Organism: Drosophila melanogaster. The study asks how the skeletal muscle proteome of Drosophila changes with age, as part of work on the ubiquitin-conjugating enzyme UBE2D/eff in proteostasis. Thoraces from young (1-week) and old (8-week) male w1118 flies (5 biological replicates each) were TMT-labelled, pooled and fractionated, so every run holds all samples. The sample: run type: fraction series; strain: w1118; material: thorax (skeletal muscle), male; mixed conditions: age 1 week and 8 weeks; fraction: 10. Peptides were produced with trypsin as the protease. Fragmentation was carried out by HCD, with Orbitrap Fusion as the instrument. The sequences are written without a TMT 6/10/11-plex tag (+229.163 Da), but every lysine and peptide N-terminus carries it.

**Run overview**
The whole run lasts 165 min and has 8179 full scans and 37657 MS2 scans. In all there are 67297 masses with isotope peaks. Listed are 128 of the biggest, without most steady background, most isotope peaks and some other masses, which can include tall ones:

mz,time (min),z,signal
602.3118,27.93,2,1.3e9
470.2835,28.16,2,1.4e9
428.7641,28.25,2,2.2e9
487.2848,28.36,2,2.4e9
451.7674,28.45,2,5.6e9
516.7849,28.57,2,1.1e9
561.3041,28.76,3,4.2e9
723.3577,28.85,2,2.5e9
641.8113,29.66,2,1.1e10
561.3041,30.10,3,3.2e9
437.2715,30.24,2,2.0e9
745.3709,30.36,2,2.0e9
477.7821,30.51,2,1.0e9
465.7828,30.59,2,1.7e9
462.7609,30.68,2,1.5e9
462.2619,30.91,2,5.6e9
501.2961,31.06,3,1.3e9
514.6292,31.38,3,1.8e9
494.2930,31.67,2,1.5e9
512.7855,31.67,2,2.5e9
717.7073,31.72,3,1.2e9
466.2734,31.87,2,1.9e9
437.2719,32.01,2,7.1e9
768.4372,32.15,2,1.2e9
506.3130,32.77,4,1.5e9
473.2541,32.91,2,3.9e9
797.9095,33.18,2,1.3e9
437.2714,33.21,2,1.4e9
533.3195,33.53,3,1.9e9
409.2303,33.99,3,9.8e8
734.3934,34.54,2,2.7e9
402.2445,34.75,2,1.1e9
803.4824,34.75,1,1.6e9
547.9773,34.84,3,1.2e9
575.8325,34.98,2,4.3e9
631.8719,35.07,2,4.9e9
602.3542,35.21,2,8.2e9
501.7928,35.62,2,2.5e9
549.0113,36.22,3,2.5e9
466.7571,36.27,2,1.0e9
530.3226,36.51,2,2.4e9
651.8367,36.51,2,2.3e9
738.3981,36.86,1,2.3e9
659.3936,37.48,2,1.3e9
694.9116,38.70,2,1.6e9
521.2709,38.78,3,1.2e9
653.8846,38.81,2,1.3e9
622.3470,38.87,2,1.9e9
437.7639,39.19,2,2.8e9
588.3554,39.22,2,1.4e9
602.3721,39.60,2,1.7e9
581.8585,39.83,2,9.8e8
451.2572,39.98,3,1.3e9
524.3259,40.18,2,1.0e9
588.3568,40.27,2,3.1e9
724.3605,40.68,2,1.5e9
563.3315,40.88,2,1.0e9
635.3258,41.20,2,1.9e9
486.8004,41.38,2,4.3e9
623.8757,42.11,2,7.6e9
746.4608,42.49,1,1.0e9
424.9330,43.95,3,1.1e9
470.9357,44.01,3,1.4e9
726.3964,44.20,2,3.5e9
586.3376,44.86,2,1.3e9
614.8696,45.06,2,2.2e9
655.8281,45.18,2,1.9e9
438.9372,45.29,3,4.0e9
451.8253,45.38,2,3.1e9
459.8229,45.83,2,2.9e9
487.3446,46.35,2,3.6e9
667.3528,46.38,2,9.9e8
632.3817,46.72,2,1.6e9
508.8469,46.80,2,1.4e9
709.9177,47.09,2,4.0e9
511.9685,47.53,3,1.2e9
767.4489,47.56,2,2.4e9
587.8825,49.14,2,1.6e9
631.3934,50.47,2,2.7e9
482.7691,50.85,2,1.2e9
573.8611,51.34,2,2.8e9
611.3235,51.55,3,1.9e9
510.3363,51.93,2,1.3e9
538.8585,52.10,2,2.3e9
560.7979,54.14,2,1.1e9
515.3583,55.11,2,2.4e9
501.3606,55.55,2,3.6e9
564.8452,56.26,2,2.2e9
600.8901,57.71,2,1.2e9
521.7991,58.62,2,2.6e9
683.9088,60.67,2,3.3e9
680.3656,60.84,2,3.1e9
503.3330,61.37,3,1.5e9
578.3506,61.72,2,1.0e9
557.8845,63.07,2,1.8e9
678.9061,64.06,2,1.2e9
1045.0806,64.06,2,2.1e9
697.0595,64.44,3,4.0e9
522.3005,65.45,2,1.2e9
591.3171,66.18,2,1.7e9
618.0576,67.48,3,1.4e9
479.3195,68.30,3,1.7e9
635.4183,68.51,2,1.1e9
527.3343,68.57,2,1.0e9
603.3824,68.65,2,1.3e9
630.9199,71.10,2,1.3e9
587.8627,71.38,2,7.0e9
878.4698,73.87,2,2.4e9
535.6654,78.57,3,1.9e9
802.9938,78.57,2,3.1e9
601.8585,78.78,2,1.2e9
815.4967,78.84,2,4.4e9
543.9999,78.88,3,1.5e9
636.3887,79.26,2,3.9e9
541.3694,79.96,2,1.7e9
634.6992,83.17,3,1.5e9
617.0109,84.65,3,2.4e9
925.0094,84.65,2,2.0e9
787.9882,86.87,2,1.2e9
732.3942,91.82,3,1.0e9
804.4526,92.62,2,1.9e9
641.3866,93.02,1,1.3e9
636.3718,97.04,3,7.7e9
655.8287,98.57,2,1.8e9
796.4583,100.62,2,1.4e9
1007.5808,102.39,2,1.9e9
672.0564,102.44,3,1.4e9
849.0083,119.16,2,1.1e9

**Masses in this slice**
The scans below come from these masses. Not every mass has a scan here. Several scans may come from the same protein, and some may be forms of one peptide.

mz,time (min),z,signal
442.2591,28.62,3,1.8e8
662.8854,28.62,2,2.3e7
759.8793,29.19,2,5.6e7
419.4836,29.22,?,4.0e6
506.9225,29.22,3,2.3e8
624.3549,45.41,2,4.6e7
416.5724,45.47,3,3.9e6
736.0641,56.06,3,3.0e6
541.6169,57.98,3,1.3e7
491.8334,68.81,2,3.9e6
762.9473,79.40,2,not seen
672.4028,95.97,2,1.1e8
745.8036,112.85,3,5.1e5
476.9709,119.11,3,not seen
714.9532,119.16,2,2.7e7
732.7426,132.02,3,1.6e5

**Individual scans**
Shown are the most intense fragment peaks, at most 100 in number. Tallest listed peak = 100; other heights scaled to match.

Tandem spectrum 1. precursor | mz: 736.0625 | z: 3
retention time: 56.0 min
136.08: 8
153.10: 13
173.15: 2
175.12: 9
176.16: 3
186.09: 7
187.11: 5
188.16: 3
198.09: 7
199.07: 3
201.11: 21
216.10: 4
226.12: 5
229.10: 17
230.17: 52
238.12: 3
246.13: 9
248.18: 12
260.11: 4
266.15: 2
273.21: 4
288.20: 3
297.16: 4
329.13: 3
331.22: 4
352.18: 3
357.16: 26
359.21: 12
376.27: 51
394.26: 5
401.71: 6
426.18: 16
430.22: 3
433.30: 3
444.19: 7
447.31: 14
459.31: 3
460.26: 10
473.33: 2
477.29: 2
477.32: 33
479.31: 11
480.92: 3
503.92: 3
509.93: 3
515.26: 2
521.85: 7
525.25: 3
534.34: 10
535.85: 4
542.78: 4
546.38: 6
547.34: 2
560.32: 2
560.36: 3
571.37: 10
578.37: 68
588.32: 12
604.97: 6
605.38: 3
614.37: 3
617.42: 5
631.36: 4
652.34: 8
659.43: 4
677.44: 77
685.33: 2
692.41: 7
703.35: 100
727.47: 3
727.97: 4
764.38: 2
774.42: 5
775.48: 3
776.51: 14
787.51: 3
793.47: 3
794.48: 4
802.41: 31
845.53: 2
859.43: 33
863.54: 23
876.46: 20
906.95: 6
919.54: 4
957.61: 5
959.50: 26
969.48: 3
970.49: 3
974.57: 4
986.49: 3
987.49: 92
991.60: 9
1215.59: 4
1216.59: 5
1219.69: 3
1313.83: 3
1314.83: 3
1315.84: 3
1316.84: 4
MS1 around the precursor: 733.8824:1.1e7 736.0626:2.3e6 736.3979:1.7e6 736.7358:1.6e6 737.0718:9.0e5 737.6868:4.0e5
Fragment annotation: 186.09 (internal-GQ), 187.11 (internal-SV), 198.09 (internal-QS-H2O), 201.11 (internal-PM-CO), 216.10 (internal-QS), 226.12 (internal-QP), 229.10 (internal-PM), 230.17 (cleaved tag), 260.11 (internal-MQ), 331.22 (a1), 357.16 (internal-QPM), 359.21 (b1), 376.27 (y1), 444.19 (internal-PMQS), 459.31 (y2-H2O), 460.26 (b2), 477.32 (y2), 560.32 (a3), 560.36 (y3-H2O), 578.37 (y3), 588.32 (b3), 659.43 (y4-H2O), 677.44 (y4), 685.33 (b4-H2O), 703.35 (b4), 774.42 (a5), 776.51 (y5), 802.41 (b5), 845.53 (y6-H2O), 859.43 (b6), 863.54 (y6), 959.50 (a7), 969.48 (b7-H2O), 970.49 (b7-H2O M+1), 974.57 (y7-NH3), 987.49 (b7), 991.60 (y7), 1215.59 (b9), 1216.59 (b9 M+1), 1219.69 (y9)
Call: ETQDVGQPMQSVVTTK (99%)

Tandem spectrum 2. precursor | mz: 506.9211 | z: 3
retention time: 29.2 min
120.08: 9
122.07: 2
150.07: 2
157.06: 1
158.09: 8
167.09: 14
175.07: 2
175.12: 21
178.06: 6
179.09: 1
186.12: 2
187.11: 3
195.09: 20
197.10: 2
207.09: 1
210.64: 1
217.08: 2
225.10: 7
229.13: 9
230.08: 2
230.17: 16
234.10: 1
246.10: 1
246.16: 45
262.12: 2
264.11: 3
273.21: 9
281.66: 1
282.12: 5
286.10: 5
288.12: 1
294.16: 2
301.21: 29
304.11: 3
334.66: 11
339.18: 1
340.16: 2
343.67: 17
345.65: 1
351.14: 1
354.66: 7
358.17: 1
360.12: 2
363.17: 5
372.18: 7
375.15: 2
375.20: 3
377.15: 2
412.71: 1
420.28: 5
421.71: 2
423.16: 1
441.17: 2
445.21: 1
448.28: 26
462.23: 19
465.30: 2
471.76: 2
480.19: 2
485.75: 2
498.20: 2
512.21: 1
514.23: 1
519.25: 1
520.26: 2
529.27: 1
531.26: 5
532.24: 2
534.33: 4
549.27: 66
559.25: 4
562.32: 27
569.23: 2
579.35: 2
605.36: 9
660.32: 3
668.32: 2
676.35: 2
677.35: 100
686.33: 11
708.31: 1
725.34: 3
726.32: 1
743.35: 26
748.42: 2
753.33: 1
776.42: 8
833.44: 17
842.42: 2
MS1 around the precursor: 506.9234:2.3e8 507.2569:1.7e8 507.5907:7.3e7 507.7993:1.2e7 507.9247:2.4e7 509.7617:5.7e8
Fragment annotation: 120.08 (imm F), 157.06 (internal-SS-H2O), 158.09 (y1-NH3), 167.09 (internal-GH-CO), 175.07 (internal-SS), 175.12 (y1), 195.09 (internal-GH), 197.10 (internal-HS-CO), 207.09 (internal-HS-H2O), 217.08 (internal-SE), 225.10 (internal-HS), 229.13 (y2-NH3), 230.08 (internal-ND), 230.17 (cleaved tag), 246.16 (y2), 262.12 (internal-FN), 264.11 (internal-GHS-H2O), 273.21 (a1), 282.12 (internal-GHS), 286.10 (internal-SSE-H2O), 288.12 (internal-SEA), 294.16 (internal-VGH), 301.21 (b1), 304.11 (internal-SSE), 334.66 (y6-H2O++), 343.67 (y6++), 358.17 (y3-NH3), 363.17 (y7-H2O++), 372.18 (y7++), 375.15 (internal-SSEA), 375.20 (y3), 377.15 (internal-FND), 412.71 (y8-H2O++), 420.28 (a2), 421.71 (y8++), 441.17 (internal-HSSE), 445.21 (y4-NH3), 448.28 (b2), 462.23 (y4), 485.75 (b7++), 520.26 (b8-H2O++), 529.27 (b8++), 531.26 (y5-H2O), 532.24 (y5-NH3), 534.33 (a3), 549.27 (y5), 562.32 (b3), 660.32 (b4-NH3), 668.32 (y6-H2O), 677.35 (b4), 686.33 (y6), 725.34 (y7-H2O), 726.32 (y7-NH3), 743.35 (y7), 748.42 (a5), 776.42 (b5), 833.44 (b6), 842.42 (y8)
Call: AFNDVGHSSEAR (99%)

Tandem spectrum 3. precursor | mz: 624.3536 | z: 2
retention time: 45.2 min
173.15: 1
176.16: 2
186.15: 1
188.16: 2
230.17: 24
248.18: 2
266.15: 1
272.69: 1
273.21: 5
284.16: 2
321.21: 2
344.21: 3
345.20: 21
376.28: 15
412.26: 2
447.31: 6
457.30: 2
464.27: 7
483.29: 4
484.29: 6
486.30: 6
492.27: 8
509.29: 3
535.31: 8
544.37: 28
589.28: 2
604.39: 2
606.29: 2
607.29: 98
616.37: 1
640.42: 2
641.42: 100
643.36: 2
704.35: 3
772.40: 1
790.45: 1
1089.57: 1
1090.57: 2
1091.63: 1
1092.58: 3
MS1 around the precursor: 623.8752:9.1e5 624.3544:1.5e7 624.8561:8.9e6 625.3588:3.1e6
Fragment annotation: 230.17 (cleaved tag), 266.15 (internal-PPA), 321.21 (y4++), 345.20 (b1), 376.28 (y1), 447.31 (y2), 464.27 (a2), 492.27 (b2), 544.37 (y3), 589.28 (b3-H2O), 607.29 (b3), 641.42 (y4), 704.35 (b4)
Call: DFDPPAK (99%)
Looks chimeric with: NLADEVK (2+, m/z 623.87): 457.30 (b2), 604.39 (y3), 643.36 (b4), 772.40 (b5), 790.45 (y5)

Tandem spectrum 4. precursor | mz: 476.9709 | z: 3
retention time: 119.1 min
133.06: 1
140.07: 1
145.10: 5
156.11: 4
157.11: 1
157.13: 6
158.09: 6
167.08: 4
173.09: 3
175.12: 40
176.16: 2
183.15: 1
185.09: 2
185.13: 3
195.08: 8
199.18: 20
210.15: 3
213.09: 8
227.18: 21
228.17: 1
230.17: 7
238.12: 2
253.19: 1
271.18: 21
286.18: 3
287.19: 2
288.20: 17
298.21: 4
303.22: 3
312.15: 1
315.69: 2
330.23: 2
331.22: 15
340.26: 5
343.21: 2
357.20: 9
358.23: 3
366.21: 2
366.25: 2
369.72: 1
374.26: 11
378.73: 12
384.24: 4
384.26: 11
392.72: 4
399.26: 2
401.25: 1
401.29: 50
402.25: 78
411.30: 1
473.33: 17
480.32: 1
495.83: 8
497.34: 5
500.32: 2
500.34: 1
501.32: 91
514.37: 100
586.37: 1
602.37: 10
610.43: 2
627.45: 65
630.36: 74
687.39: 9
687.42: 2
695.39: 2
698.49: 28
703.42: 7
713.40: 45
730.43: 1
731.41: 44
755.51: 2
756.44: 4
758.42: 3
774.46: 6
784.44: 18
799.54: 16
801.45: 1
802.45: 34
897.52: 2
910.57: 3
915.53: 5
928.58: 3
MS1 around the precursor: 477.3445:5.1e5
Fragment annotation: 145.10 (internal-TA-CO), 157.11 (y1-H2O), 157.13 (internal-AI-CO), 158.09 (y1-NH3), 173.09 (internal-TA), 175.12 (y1), 185.13 (internal-AI), 199.18 (internal-IL-CO), 227.18 (internal-IL), 230.17 (cleaved tag), 271.18 (y2-NH3), 286.18 (internal-TAI), 288.20 (y2), 298.21 (internal-AIL), 303.22 (a1), 331.22 (b1), 340.26 (internal-ILL), 374.26 (a2), 384.24 (b2-H2O), 384.26 (y3-NH3), 399.26 (internal-TAIL), 401.29 (y3), 402.25 (b2), 411.30 (internal-AILL), 473.33 (a3), 497.34 (y4-NH3), 501.32 (b3), 514.37 (y4), 602.37 (a4), 610.43 (y5-NH3), 627.45 (y5), 630.36 (b4), 698.49 (y6), 703.42 (a5), 713.40 (b5-H2O), 731.41 (b5), 774.46 (a6), 784.44 (b6-H2O), 799.54 (y7), 802.45 (b6), 897.52 (b7-H2O), 910.57 (y8-H2O), 915.53 (b7), 928.58 (y8)
Call: TAVETAILLLR (99%)

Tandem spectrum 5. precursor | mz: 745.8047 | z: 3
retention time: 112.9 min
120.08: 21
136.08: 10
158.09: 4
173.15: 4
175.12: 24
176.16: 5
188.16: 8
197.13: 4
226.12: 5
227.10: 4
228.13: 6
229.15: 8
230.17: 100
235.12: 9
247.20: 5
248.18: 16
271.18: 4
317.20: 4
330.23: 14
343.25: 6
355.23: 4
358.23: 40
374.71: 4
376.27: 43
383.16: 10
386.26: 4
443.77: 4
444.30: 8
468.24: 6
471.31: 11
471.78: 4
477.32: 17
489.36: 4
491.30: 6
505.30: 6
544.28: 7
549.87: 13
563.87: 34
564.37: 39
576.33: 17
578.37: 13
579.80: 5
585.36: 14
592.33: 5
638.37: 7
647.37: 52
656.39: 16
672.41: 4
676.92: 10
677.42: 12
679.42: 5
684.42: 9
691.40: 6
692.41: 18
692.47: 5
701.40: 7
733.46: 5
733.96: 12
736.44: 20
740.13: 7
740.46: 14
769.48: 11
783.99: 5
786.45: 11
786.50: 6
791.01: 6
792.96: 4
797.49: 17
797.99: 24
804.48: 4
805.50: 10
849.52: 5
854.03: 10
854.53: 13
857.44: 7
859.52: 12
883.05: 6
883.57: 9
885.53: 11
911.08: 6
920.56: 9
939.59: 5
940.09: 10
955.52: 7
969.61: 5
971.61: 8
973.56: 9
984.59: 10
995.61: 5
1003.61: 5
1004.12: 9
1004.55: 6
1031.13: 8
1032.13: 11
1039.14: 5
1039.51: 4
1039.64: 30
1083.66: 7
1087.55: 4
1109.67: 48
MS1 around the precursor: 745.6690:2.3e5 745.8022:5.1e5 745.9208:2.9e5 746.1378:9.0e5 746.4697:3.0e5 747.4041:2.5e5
Fragment annotation: 158.09 (y1-NH3), 175.12 (y1), 230.17 (cleaved tag), 271.18 (y2-NH3), 330.23 (a1), 355.23 (internal-LQI), 358.23 (b1), 468.24 (internal-PELQ), 471.31 (b2), 563.87 (b6++), 564.37 (b6++ M+1), 585.36 (b3), 656.39 (b4), 676.92 (b8++), 677.42 (b8++ M+1), 733.46 (b9++), 733.96 (y10++), 740.13 (parent-NH3+++), 740.46 (parent-NH3+++ M+1), 769.48 (b5), 797.49 (b10++), 797.99 (b10++ M+1), 854.03 (b11++), 854.53 (b11++ M+1), 883.05 (y13++), 883.57 (y7), 939.59 (y14++), 940.09 (y14++ M+1), 1109.67 (y9)
Call: QINALKPELQILQLR (99%)

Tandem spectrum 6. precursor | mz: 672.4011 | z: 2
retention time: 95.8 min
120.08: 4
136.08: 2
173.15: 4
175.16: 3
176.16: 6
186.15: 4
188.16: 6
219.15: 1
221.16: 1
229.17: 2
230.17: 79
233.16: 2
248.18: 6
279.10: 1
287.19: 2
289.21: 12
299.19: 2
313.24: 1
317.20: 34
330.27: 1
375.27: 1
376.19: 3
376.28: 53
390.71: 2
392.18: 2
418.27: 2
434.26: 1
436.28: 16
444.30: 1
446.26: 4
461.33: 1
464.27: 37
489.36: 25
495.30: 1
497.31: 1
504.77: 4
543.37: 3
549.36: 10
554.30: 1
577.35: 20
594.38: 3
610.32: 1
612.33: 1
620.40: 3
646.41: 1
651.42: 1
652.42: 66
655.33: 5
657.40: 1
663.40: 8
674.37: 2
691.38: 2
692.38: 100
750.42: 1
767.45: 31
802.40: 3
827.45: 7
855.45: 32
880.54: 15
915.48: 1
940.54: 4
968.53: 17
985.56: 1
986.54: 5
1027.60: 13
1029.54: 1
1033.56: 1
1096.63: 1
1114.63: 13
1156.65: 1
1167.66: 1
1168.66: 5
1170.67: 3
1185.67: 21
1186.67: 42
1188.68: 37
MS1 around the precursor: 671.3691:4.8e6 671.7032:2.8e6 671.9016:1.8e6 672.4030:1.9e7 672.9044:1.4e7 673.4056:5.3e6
Fragment annotation: 120.08 (imm F), 136.08 (imm Y), 230.17 (cleaved tag), 279.10 (internal-DY), 289.21 (a1), 317.20 (b1), 376.19 (internal-FID), 376.28 (y1), 392.18 (internal-IDY), 436.28 (a2), 446.26 (b2-H2O), 464.27 (b2), 489.36 (y2), 549.36 (a3), 577.35 (b3), 652.42 (y3), 663.40 (parent-H2O++), 674.37 (b4-H2O), 692.38 (b4), 750.42 (y4-NH3), 767.45 (y4), 827.45 (a5), 855.45 (b5), 880.54 (y5), 940.54 (a6), 968.53 (b6), 1027.60 (y6)
Call: SFIDYLK (95%)

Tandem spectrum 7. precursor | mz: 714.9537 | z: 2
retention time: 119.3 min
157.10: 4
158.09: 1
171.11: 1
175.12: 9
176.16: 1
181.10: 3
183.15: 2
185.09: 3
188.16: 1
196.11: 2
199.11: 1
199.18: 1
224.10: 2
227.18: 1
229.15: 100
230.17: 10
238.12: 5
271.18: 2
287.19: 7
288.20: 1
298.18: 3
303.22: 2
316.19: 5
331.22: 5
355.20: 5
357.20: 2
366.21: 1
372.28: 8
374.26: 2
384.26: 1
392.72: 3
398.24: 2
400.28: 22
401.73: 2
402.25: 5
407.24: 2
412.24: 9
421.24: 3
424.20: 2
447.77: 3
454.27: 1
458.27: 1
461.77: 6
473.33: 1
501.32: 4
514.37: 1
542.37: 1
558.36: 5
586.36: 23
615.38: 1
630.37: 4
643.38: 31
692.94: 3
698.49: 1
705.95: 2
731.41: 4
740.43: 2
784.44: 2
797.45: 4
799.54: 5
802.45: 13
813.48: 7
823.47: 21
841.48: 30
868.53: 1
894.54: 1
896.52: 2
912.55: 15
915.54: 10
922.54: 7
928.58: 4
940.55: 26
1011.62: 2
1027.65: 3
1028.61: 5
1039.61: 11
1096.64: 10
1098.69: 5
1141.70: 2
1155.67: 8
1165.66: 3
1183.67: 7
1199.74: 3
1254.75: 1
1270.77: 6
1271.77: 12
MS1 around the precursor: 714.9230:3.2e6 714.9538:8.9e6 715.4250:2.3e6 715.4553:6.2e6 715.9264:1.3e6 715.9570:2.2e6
The same neutral mass as scan 4, at another charge and at about the same time. Shared peaks include scan 4's b6, b7, y1, y2, y4, y6, y7 and y8.
Fragment annotation: 158.09 (y1-NH3), 175.12 (y1), 230.17 (cleaved tag), 271.18 (y2-NH3), 288.20 (y2), 303.22 (a1), 331.22 (b1), 374.26 (a2), 384.26 (y3-NH3), 400.28 (y7++), 402.25 (b2), 473.33 (a3), 501.32 (b3), 514.37 (y4), 630.37 (b4), 698.49 (y6), 705.95 (parent-H2O++), 731.41 (b5), 784.44 (b6-H2O), 799.54 (y7), 802.45 (b6), 915.54 (b7), 928.58 (y8), 1027.65 (y9), 1028.61 (b8), 1098.69 (y10), 1141.70 (b9)
Call: TAVETAILLLR (99%)

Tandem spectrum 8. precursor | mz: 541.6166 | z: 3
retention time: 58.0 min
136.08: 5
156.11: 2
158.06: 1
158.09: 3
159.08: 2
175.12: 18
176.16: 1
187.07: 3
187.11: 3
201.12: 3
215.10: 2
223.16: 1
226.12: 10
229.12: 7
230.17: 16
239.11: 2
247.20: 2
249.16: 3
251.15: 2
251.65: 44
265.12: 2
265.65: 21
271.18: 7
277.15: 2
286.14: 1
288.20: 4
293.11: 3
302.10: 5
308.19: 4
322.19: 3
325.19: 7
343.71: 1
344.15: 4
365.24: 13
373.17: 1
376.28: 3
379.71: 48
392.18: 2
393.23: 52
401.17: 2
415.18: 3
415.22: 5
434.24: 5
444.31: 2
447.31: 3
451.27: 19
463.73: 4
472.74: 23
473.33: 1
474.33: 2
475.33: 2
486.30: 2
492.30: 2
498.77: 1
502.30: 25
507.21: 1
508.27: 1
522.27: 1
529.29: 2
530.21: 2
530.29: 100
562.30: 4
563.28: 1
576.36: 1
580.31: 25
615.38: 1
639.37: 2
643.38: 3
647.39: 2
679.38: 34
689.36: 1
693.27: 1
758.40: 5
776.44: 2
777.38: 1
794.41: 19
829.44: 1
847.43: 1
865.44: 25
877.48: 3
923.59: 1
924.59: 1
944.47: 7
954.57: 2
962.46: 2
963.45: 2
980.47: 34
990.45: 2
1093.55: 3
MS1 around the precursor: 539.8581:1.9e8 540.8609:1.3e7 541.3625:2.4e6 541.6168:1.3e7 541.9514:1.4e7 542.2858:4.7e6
Fragment annotation: 136.08 (imm Y), 158.09 (y1-NH3), 159.08 (internal-DA-CO), 175.12 (y1), 187.07 (internal-DA), 187.11 (internal-DV-CO), 201.12 (internal-ID-CO), 215.10 (internal-DV), 223.16 (internal-HI-CO), 229.12 (internal-ID), 230.17 (cleaved tag), 249.16 (internal-YL-CO), 251.15 (internal-HI), 265.12 (internal-EY-CO), 265.65 (b2++), 271.18 (y2-NH3), 277.15 (internal-YL), 286.14 (internal-ADV), 288.20 (y2), 293.11 (internal-EY), 302.10 (internal-DAD), 322.19 (b3++), 344.15 (internal-DVE), 365.24 (a1), 379.71 (b4++), 392.18 (internal-VEY), 393.23 (b1), 401.17 (internal-DADV), 415.18 (internal-IDAD), 415.22 (b5++), 434.24 (y3-NH3), 451.27 (y3), 463.73 (b6-H2O++), 472.74 (b6++), 502.30 (a2), 507.21 (internal-DVEY), 522.27 (b7++), 530.29 (b2), 562.30 (y4-H2O), 563.28 (y4-NH3), 580.31 (y4), 615.38 (a3), 643.38 (b3), 679.38 (y5), 758.40 (b4), 777.38 (y6-NH3), 794.41 (y6), 829.44 (b5), 847.43 (y7-H2O), 865.44 (y7), 944.47 (b6), 962.46 (y8-H2O), 963.45 (y8-NH3), 980.47 (y8), 1093.55 (y9)
Call: YHIDADVEYLR (99%)

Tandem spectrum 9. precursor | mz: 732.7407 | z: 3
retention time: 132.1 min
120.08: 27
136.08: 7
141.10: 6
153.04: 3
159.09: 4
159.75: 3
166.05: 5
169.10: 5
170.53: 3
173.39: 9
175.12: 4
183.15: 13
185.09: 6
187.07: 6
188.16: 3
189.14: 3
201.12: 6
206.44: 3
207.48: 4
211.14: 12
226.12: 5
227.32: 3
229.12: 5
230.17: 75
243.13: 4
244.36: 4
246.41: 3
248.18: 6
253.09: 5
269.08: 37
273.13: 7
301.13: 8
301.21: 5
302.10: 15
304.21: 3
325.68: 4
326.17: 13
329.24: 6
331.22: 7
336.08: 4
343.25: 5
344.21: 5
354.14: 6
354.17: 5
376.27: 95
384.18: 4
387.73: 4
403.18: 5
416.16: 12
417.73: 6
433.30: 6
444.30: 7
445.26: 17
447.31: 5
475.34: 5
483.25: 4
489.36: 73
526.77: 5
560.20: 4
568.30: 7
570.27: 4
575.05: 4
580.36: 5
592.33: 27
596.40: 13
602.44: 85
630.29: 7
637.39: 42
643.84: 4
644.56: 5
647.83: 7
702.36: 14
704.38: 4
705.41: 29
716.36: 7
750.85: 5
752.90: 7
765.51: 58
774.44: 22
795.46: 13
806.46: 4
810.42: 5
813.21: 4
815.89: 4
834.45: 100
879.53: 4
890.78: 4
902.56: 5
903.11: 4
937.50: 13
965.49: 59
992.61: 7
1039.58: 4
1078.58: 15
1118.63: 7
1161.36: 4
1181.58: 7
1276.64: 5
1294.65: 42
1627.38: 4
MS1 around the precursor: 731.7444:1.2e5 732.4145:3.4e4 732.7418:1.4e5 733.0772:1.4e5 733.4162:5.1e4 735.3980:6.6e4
Fragment annotation: 120.08 (imm F), 136.08 (imm Y), 230.17 (cleaved tag), 243.13 (internal-LE), 253.09 (internal-DH), 273.13 (internal-HY-CO), 301.13 (internal-HY), 344.21 (b1), 354.14 (internal-TDH), 376.27 (y1), 416.16 (internal-DHY), 445.26 (b2), 489.36 (y2), 592.33 (b3), 602.44 (y3), 705.41 (b4), 716.36 (b10++), 765.51 (y4), 806.46 (a5), 834.45 (b5), 902.56 (y5), 937.50 (a6), 965.49 (b6), 1078.58 (b7), 1118.63 (y7), 1276.64 (b9-H2O), 1294.65 (b9)
Call: NTFLEMITDHYIIK (99%)

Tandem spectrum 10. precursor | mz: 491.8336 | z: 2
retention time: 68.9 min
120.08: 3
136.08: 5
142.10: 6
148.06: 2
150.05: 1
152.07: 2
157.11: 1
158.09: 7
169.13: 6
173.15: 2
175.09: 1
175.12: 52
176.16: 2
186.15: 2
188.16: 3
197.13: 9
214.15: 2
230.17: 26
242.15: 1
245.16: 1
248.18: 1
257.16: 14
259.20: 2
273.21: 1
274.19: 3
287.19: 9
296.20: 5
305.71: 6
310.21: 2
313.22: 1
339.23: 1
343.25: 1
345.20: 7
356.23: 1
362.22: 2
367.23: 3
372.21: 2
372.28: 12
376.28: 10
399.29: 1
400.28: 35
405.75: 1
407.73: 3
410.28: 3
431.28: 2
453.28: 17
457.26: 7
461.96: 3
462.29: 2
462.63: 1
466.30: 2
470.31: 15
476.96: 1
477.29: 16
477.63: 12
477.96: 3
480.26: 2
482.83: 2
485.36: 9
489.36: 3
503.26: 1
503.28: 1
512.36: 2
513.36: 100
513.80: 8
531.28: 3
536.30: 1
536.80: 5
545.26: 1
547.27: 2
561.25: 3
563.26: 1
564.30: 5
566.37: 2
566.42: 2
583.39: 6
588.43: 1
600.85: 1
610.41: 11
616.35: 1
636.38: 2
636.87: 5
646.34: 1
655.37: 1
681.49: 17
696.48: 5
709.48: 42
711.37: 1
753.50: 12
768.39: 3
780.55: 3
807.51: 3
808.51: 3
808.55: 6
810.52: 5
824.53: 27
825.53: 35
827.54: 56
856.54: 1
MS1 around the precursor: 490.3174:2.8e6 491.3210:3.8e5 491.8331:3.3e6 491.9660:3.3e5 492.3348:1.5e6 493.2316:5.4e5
Fragment annotation: 157.11 (y1-H2O), 158.09 (y1-NH3), 175.12 (y1), 230.17 (cleaved tag), 257.16 (y2-NH3), 274.19 (y2), 296.20 (internal-PVV), 343.25 (b1), 356.23 (y3-NH3), 453.28 (y4-NH3), 470.31 (y4), 482.83 (parent-H2O++), 485.36 (a3), 513.36 (b3), 610.41 (b4), 681.49 (a5), 709.48 (b5), 780.55 (a6), 808.55 (b6)
Call: IVAPVVR (45%)

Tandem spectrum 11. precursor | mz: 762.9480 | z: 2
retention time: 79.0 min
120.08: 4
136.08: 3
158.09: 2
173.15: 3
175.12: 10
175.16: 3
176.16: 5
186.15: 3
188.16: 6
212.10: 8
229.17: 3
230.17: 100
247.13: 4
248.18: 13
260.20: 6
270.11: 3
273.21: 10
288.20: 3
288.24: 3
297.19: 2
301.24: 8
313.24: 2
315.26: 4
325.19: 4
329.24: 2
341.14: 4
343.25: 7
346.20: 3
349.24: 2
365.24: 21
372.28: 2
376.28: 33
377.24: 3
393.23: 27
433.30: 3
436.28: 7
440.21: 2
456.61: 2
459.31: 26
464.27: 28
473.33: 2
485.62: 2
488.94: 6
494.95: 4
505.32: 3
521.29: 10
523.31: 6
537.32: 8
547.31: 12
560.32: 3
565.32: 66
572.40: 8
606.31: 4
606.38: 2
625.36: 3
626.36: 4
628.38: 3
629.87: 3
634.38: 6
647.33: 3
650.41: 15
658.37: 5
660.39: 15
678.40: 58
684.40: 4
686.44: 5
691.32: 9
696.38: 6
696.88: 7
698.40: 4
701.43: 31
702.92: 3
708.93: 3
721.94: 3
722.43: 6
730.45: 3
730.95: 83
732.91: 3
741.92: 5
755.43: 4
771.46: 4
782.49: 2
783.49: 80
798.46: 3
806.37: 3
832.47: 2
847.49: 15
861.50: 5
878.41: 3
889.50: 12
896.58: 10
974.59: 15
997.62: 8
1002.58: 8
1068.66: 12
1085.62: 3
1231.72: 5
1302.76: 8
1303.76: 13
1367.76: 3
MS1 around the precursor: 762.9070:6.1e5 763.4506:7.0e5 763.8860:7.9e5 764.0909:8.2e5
Fragment annotation: 136.08 (imm Y), 230.17 (cleaved tag), 325.19 (internal-LPN), 365.24 (a1), 376.28 (y1), 393.23 (b1), 436.28 (a2), 459.31 (y2-CH4SO), 464.27 (b2), 523.31 (y2), 537.32 (a3), 547.31 (b3-H2O), 565.32 (b3), 572.40 (y3-CH4SO), 650.41 (a4), 660.39 (b4-H2O), 678.40 (b4), 686.44 (y4-CH4SO), 730.95 (parent-CH4SO++), 783.49 (y5-CH4SO), 847.49 (y5), 861.50 (a6), 889.50 (b6), 896.58 (y6-CH4SO), 974.59 (a7), 997.62 (y7-CH4SO), 1002.58 (b7), 1068.66 (y8-CH4SO), 1085.62 (b8-CH4SO)
Call: YATLPNIM[+15.9949]K (99%)

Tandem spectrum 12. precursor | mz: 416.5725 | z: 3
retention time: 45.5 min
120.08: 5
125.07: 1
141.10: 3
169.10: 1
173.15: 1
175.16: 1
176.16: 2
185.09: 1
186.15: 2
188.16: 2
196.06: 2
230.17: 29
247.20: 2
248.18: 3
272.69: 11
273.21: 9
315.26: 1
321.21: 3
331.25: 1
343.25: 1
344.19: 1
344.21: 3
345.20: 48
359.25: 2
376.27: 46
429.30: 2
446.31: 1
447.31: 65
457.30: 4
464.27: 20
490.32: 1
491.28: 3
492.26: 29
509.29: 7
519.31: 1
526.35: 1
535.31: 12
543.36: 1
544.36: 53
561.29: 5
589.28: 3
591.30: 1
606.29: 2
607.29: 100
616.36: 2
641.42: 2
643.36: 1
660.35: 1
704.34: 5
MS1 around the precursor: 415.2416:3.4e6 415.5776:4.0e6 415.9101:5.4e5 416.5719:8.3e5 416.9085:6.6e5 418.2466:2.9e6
The same neutral mass as scan 3, in a different charge state and at about the same time. The peaks in common include scan 3's b2, b3, b4, y1, y2, y3, y4 and y4++.
Fragment annotation: 120.08 (imm F), 141.10 (internal-PA-CO), 169.10 (internal-PA), 230.17 (cleaved tag), 272.69 (y3++), 321.21 (y4++), 345.20 (b1), 359.25 (y1-NH3), 376.27 (y1), 429.30 (y2-H2O), 447.31 (y2), 464.27 (a2), 492.26 (b2), 526.35 (y3-H2O), 544.36 (y3), 589.28 (b3-H2O), 607.29 (b3), 641.42 (y4), 704.34 (b4)
Call: DFDPPAK (99%)

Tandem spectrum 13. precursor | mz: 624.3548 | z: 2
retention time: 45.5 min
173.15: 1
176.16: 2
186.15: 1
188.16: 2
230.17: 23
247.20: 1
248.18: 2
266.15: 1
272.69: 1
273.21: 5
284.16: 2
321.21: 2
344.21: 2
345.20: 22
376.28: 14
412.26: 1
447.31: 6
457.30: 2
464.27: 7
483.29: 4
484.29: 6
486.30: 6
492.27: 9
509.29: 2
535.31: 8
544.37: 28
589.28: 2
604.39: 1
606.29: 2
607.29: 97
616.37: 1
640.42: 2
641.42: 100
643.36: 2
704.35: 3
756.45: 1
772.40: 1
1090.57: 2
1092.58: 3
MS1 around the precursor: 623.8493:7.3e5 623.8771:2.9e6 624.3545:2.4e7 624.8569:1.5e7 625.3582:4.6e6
The same neutral mass as scan 12, in a different charge state and at about the same time. Shared peaks include scan 12's b2, b3, b4, y1, y2, y3, y4 and y4++.
Fragment annotation: 230.17 (cleaved tag), 266.15 (internal-PPA), 321.21 (y4++), 345.20 (b1), 376.28 (y1), 447.31 (y2), 464.27 (a2), 492.27 (b2), 544.37 (y3), 589.28 (b3-H2O), 607.29 (b3), 641.42 (y4), 704.35 (b4), 756.45 (y5)
Call: DFDPPAK (99%)

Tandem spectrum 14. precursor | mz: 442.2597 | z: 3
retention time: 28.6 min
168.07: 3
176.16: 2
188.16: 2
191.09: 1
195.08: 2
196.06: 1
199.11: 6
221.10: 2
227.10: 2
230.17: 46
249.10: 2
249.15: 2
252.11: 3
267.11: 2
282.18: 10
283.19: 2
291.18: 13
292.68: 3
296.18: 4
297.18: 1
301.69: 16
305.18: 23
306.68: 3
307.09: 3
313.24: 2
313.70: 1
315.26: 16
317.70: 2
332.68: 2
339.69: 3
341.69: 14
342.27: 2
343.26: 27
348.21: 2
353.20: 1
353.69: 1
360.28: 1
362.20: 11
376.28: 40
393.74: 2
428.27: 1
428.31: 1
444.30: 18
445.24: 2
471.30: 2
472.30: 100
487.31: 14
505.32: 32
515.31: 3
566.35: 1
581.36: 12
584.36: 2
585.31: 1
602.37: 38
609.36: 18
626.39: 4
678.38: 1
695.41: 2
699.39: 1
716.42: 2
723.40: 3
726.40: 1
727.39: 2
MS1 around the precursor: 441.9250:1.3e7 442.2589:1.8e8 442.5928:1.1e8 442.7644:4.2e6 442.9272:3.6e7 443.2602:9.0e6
Fragment annotation: 199.11 (internal-PE-CO), 227.10 (internal-PE), 230.17 (cleaved tag), 249.10 (internal-EH-H2O), 252.11 (internal-HN), 267.11 (internal-EH), 292.68 (y3-H2O++), 296.18 (b3-H2O++), 301.69 (y3++), 305.18 (b3++), 315.26 (a1), 343.26 (b1), 353.20 (b4-H2O++), 353.69 (b4-NH3++), 362.20 (b4++), 376.28 (y1), 444.30 (a2), 472.30 (b2), 487.31 (y2-H2O), 505.32 (y2), 581.36 (a3), 584.36 (y3-H2O), 602.37 (y3), 609.36 (b3), 695.41 (a4), 699.39 (y4-NH3), 716.42 (y4), 723.40 (b4)
Call: IEHNPEK (99%)

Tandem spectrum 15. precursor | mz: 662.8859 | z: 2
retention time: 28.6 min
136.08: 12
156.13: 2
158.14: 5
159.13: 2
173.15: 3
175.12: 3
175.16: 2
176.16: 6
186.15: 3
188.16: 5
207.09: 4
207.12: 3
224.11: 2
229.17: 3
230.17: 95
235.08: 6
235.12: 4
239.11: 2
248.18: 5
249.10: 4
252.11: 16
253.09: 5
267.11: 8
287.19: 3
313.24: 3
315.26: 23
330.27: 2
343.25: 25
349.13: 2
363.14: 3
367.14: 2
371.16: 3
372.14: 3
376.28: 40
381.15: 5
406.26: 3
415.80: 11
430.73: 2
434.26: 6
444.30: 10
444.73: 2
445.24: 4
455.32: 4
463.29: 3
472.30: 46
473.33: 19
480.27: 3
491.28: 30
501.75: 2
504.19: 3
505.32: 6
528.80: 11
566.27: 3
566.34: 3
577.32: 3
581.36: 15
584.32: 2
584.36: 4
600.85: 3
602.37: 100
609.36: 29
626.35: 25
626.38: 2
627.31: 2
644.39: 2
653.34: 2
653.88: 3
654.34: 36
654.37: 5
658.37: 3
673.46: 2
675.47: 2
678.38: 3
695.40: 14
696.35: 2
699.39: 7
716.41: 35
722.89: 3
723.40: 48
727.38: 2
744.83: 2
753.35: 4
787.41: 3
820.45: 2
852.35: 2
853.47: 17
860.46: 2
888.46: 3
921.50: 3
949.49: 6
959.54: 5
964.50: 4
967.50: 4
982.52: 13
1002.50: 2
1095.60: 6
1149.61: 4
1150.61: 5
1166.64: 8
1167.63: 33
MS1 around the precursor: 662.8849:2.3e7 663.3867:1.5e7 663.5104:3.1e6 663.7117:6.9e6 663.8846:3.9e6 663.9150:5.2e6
The same neutral mass as scan 14, at another charge and at about the same time. The peaks in common include that scan's b1, b2, b3, b4, y1, y2, y3 and y4.
Fragment annotation: 224.11 (internal-HN-CO), 230.17 (cleaved tag), 239.11 (internal-EH-CO), 249.10 (internal-EH-H2O), 252.11 (internal-HN), 267.11 (internal-EH), 315.26 (a1), 343.25 (b1), 363.14 (internal-EHN-H2O), 376.28 (y1), 381.15 (internal-EHN), 444.30 (a2), 472.30 (b2), 505.32 (y2), 581.36 (a3), 584.36 (y3-H2O), 602.37 (y3), 609.36 (b3), 653.88 (parent-H2O++), 654.37 (parent-NH3++), 695.40 (a4), 699.39 (y4-NH3), 716.41 (y4), 723.40 (b4), 820.45 (b5), 853.47 (y5), 921.50 (a6), 949.49 (b6), 964.50 (y6-H2O), 982.52 (y6)
Call: IEHNPEK (99%)

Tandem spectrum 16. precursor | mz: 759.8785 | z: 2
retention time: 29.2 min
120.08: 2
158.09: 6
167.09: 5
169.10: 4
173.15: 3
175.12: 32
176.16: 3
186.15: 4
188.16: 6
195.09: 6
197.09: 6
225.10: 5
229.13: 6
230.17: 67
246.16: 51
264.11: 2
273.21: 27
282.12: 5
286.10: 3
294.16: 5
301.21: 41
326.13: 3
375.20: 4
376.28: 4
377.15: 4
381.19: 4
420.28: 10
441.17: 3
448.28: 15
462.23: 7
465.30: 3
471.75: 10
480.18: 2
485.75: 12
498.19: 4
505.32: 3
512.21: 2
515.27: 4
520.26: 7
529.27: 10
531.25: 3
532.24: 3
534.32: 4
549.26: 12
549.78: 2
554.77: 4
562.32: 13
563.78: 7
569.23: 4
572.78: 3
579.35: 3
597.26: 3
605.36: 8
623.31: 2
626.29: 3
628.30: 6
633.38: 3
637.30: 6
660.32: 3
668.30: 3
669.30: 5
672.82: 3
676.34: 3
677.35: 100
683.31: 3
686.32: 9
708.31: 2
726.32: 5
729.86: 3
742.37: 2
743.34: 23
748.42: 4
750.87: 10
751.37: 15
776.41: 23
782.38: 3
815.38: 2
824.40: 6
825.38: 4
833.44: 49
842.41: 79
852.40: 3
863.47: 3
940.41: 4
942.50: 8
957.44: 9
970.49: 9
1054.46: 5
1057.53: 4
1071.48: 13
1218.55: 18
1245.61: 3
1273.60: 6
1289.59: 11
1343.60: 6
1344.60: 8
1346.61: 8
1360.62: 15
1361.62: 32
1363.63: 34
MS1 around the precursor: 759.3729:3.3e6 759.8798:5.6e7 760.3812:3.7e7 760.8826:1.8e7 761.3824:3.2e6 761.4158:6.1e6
Same neutral mass as scan 2, in a different charge state and at about the same time. Recurring here: that scan's y1, y2, y3, y4, y5, y6, y7 and y8.
Fragment annotation: 120.08 (imm F), 158.09 (y1-NH3), 167.09 (internal-GH-CO), 175.12 (y1), 195.09 (internal-GH), 225.10 (internal-HS), 229.13 (y2-NH3), 230.17 (cleaved tag), 246.16 (y2), 264.11 (internal-GHS-H2O), 273.21 (a1), 282.12 (internal-GHS), 294.16 (internal-VGH), 301.21 (b1), 375.20 (y3), 377.15 (internal-FND), 381.19 (internal-VGHS), 420.28 (a2), 441.17 (internal-HSSE), 448.28 (b2), 462.23 (y4), 485.75 (b7++), 520.26 (b8-H2O++), 529.27 (b8++), 531.25 (y5-H2O), 532.24 (y5-NH3), 534.32 (a3), 549.26 (y5), 562.32 (b3), 563.78 (b9-H2O++), 572.78 (b9++), 628.30 (b10-H2O++), 637.30 (b10++), 660.32 (b4-NH3), 669.30 (y6-NH3), 672.82 (b11++), 677.35 (b4), 686.32 (y6), 726.32 (y7-NH3), 743.34 (y7), 748.42 (a5), 750.87 (parent-H2O++), 751.37 (parent-NH3++), 776.41 (b5), 824.40 (y8-H2O), 825.38 (y8-NH3), 833.44 (b6), 842.41 (y8), 940.41 (y9-NH3), 942.50 (a7), 957.44 (y9), 970.49 (b7), 1054.46 (y10-NH3), 1057.53 (b8), 1071.48 (y10), 1218.55 (y11), 1245.61 (a10), 1273.60 (b10)
Call: AFNDVGHSSEAR (99%)

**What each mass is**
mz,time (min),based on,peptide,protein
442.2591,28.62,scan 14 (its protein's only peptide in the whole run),IEHNPEK,janA (rests on one peptide)
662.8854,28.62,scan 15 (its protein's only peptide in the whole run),IEHNPEK,janA (rests on one peptide)
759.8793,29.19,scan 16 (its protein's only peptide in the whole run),AFNDVGHSSEAR,Cytochrome b5 (D2NUJ7) (rests on one peptide)
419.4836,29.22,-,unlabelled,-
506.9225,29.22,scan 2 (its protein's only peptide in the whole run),AFNDVGHSSEAR,Cytochrome b5 (D2NUJ7) (rests on one peptide)
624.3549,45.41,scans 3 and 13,DFDPPAK,Acer
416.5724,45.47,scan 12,DFDPPAK,Acer
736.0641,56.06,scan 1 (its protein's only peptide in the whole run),ETQDVGQPMQSVVTTK,Myo10A (rests on one peptide)
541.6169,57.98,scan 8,YHIDADVEYLR,Acer
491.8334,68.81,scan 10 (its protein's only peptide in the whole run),IVAPVVR (only a guess),"SdhD, if the peptide is right (rests on one peptide)"
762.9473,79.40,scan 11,YATLPNIM[+15.9949]K,Etfb
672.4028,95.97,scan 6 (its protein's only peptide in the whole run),SFIDYLK,Sgt (rests on one peptide)
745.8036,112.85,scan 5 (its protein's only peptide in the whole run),QINALKPELQILQLR,Pi3K21B (rests on one peptide)
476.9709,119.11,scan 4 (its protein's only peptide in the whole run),TAVETAILLLR,CCT3 (rests on one peptide)
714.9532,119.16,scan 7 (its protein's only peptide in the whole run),TAVETAILLLR,CCT3 (rests on one peptide)
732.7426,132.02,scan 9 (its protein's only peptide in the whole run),NTFLEMITDHYIIK,Polr3C (rests on one peptide)

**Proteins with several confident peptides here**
- Scans 3, 8, 12 and 13: 2 peptides of Angiotensin-converting enzyme-related protein (Acer, Q9VLJ6). These scans cover residues 497-514 of its 630 residues.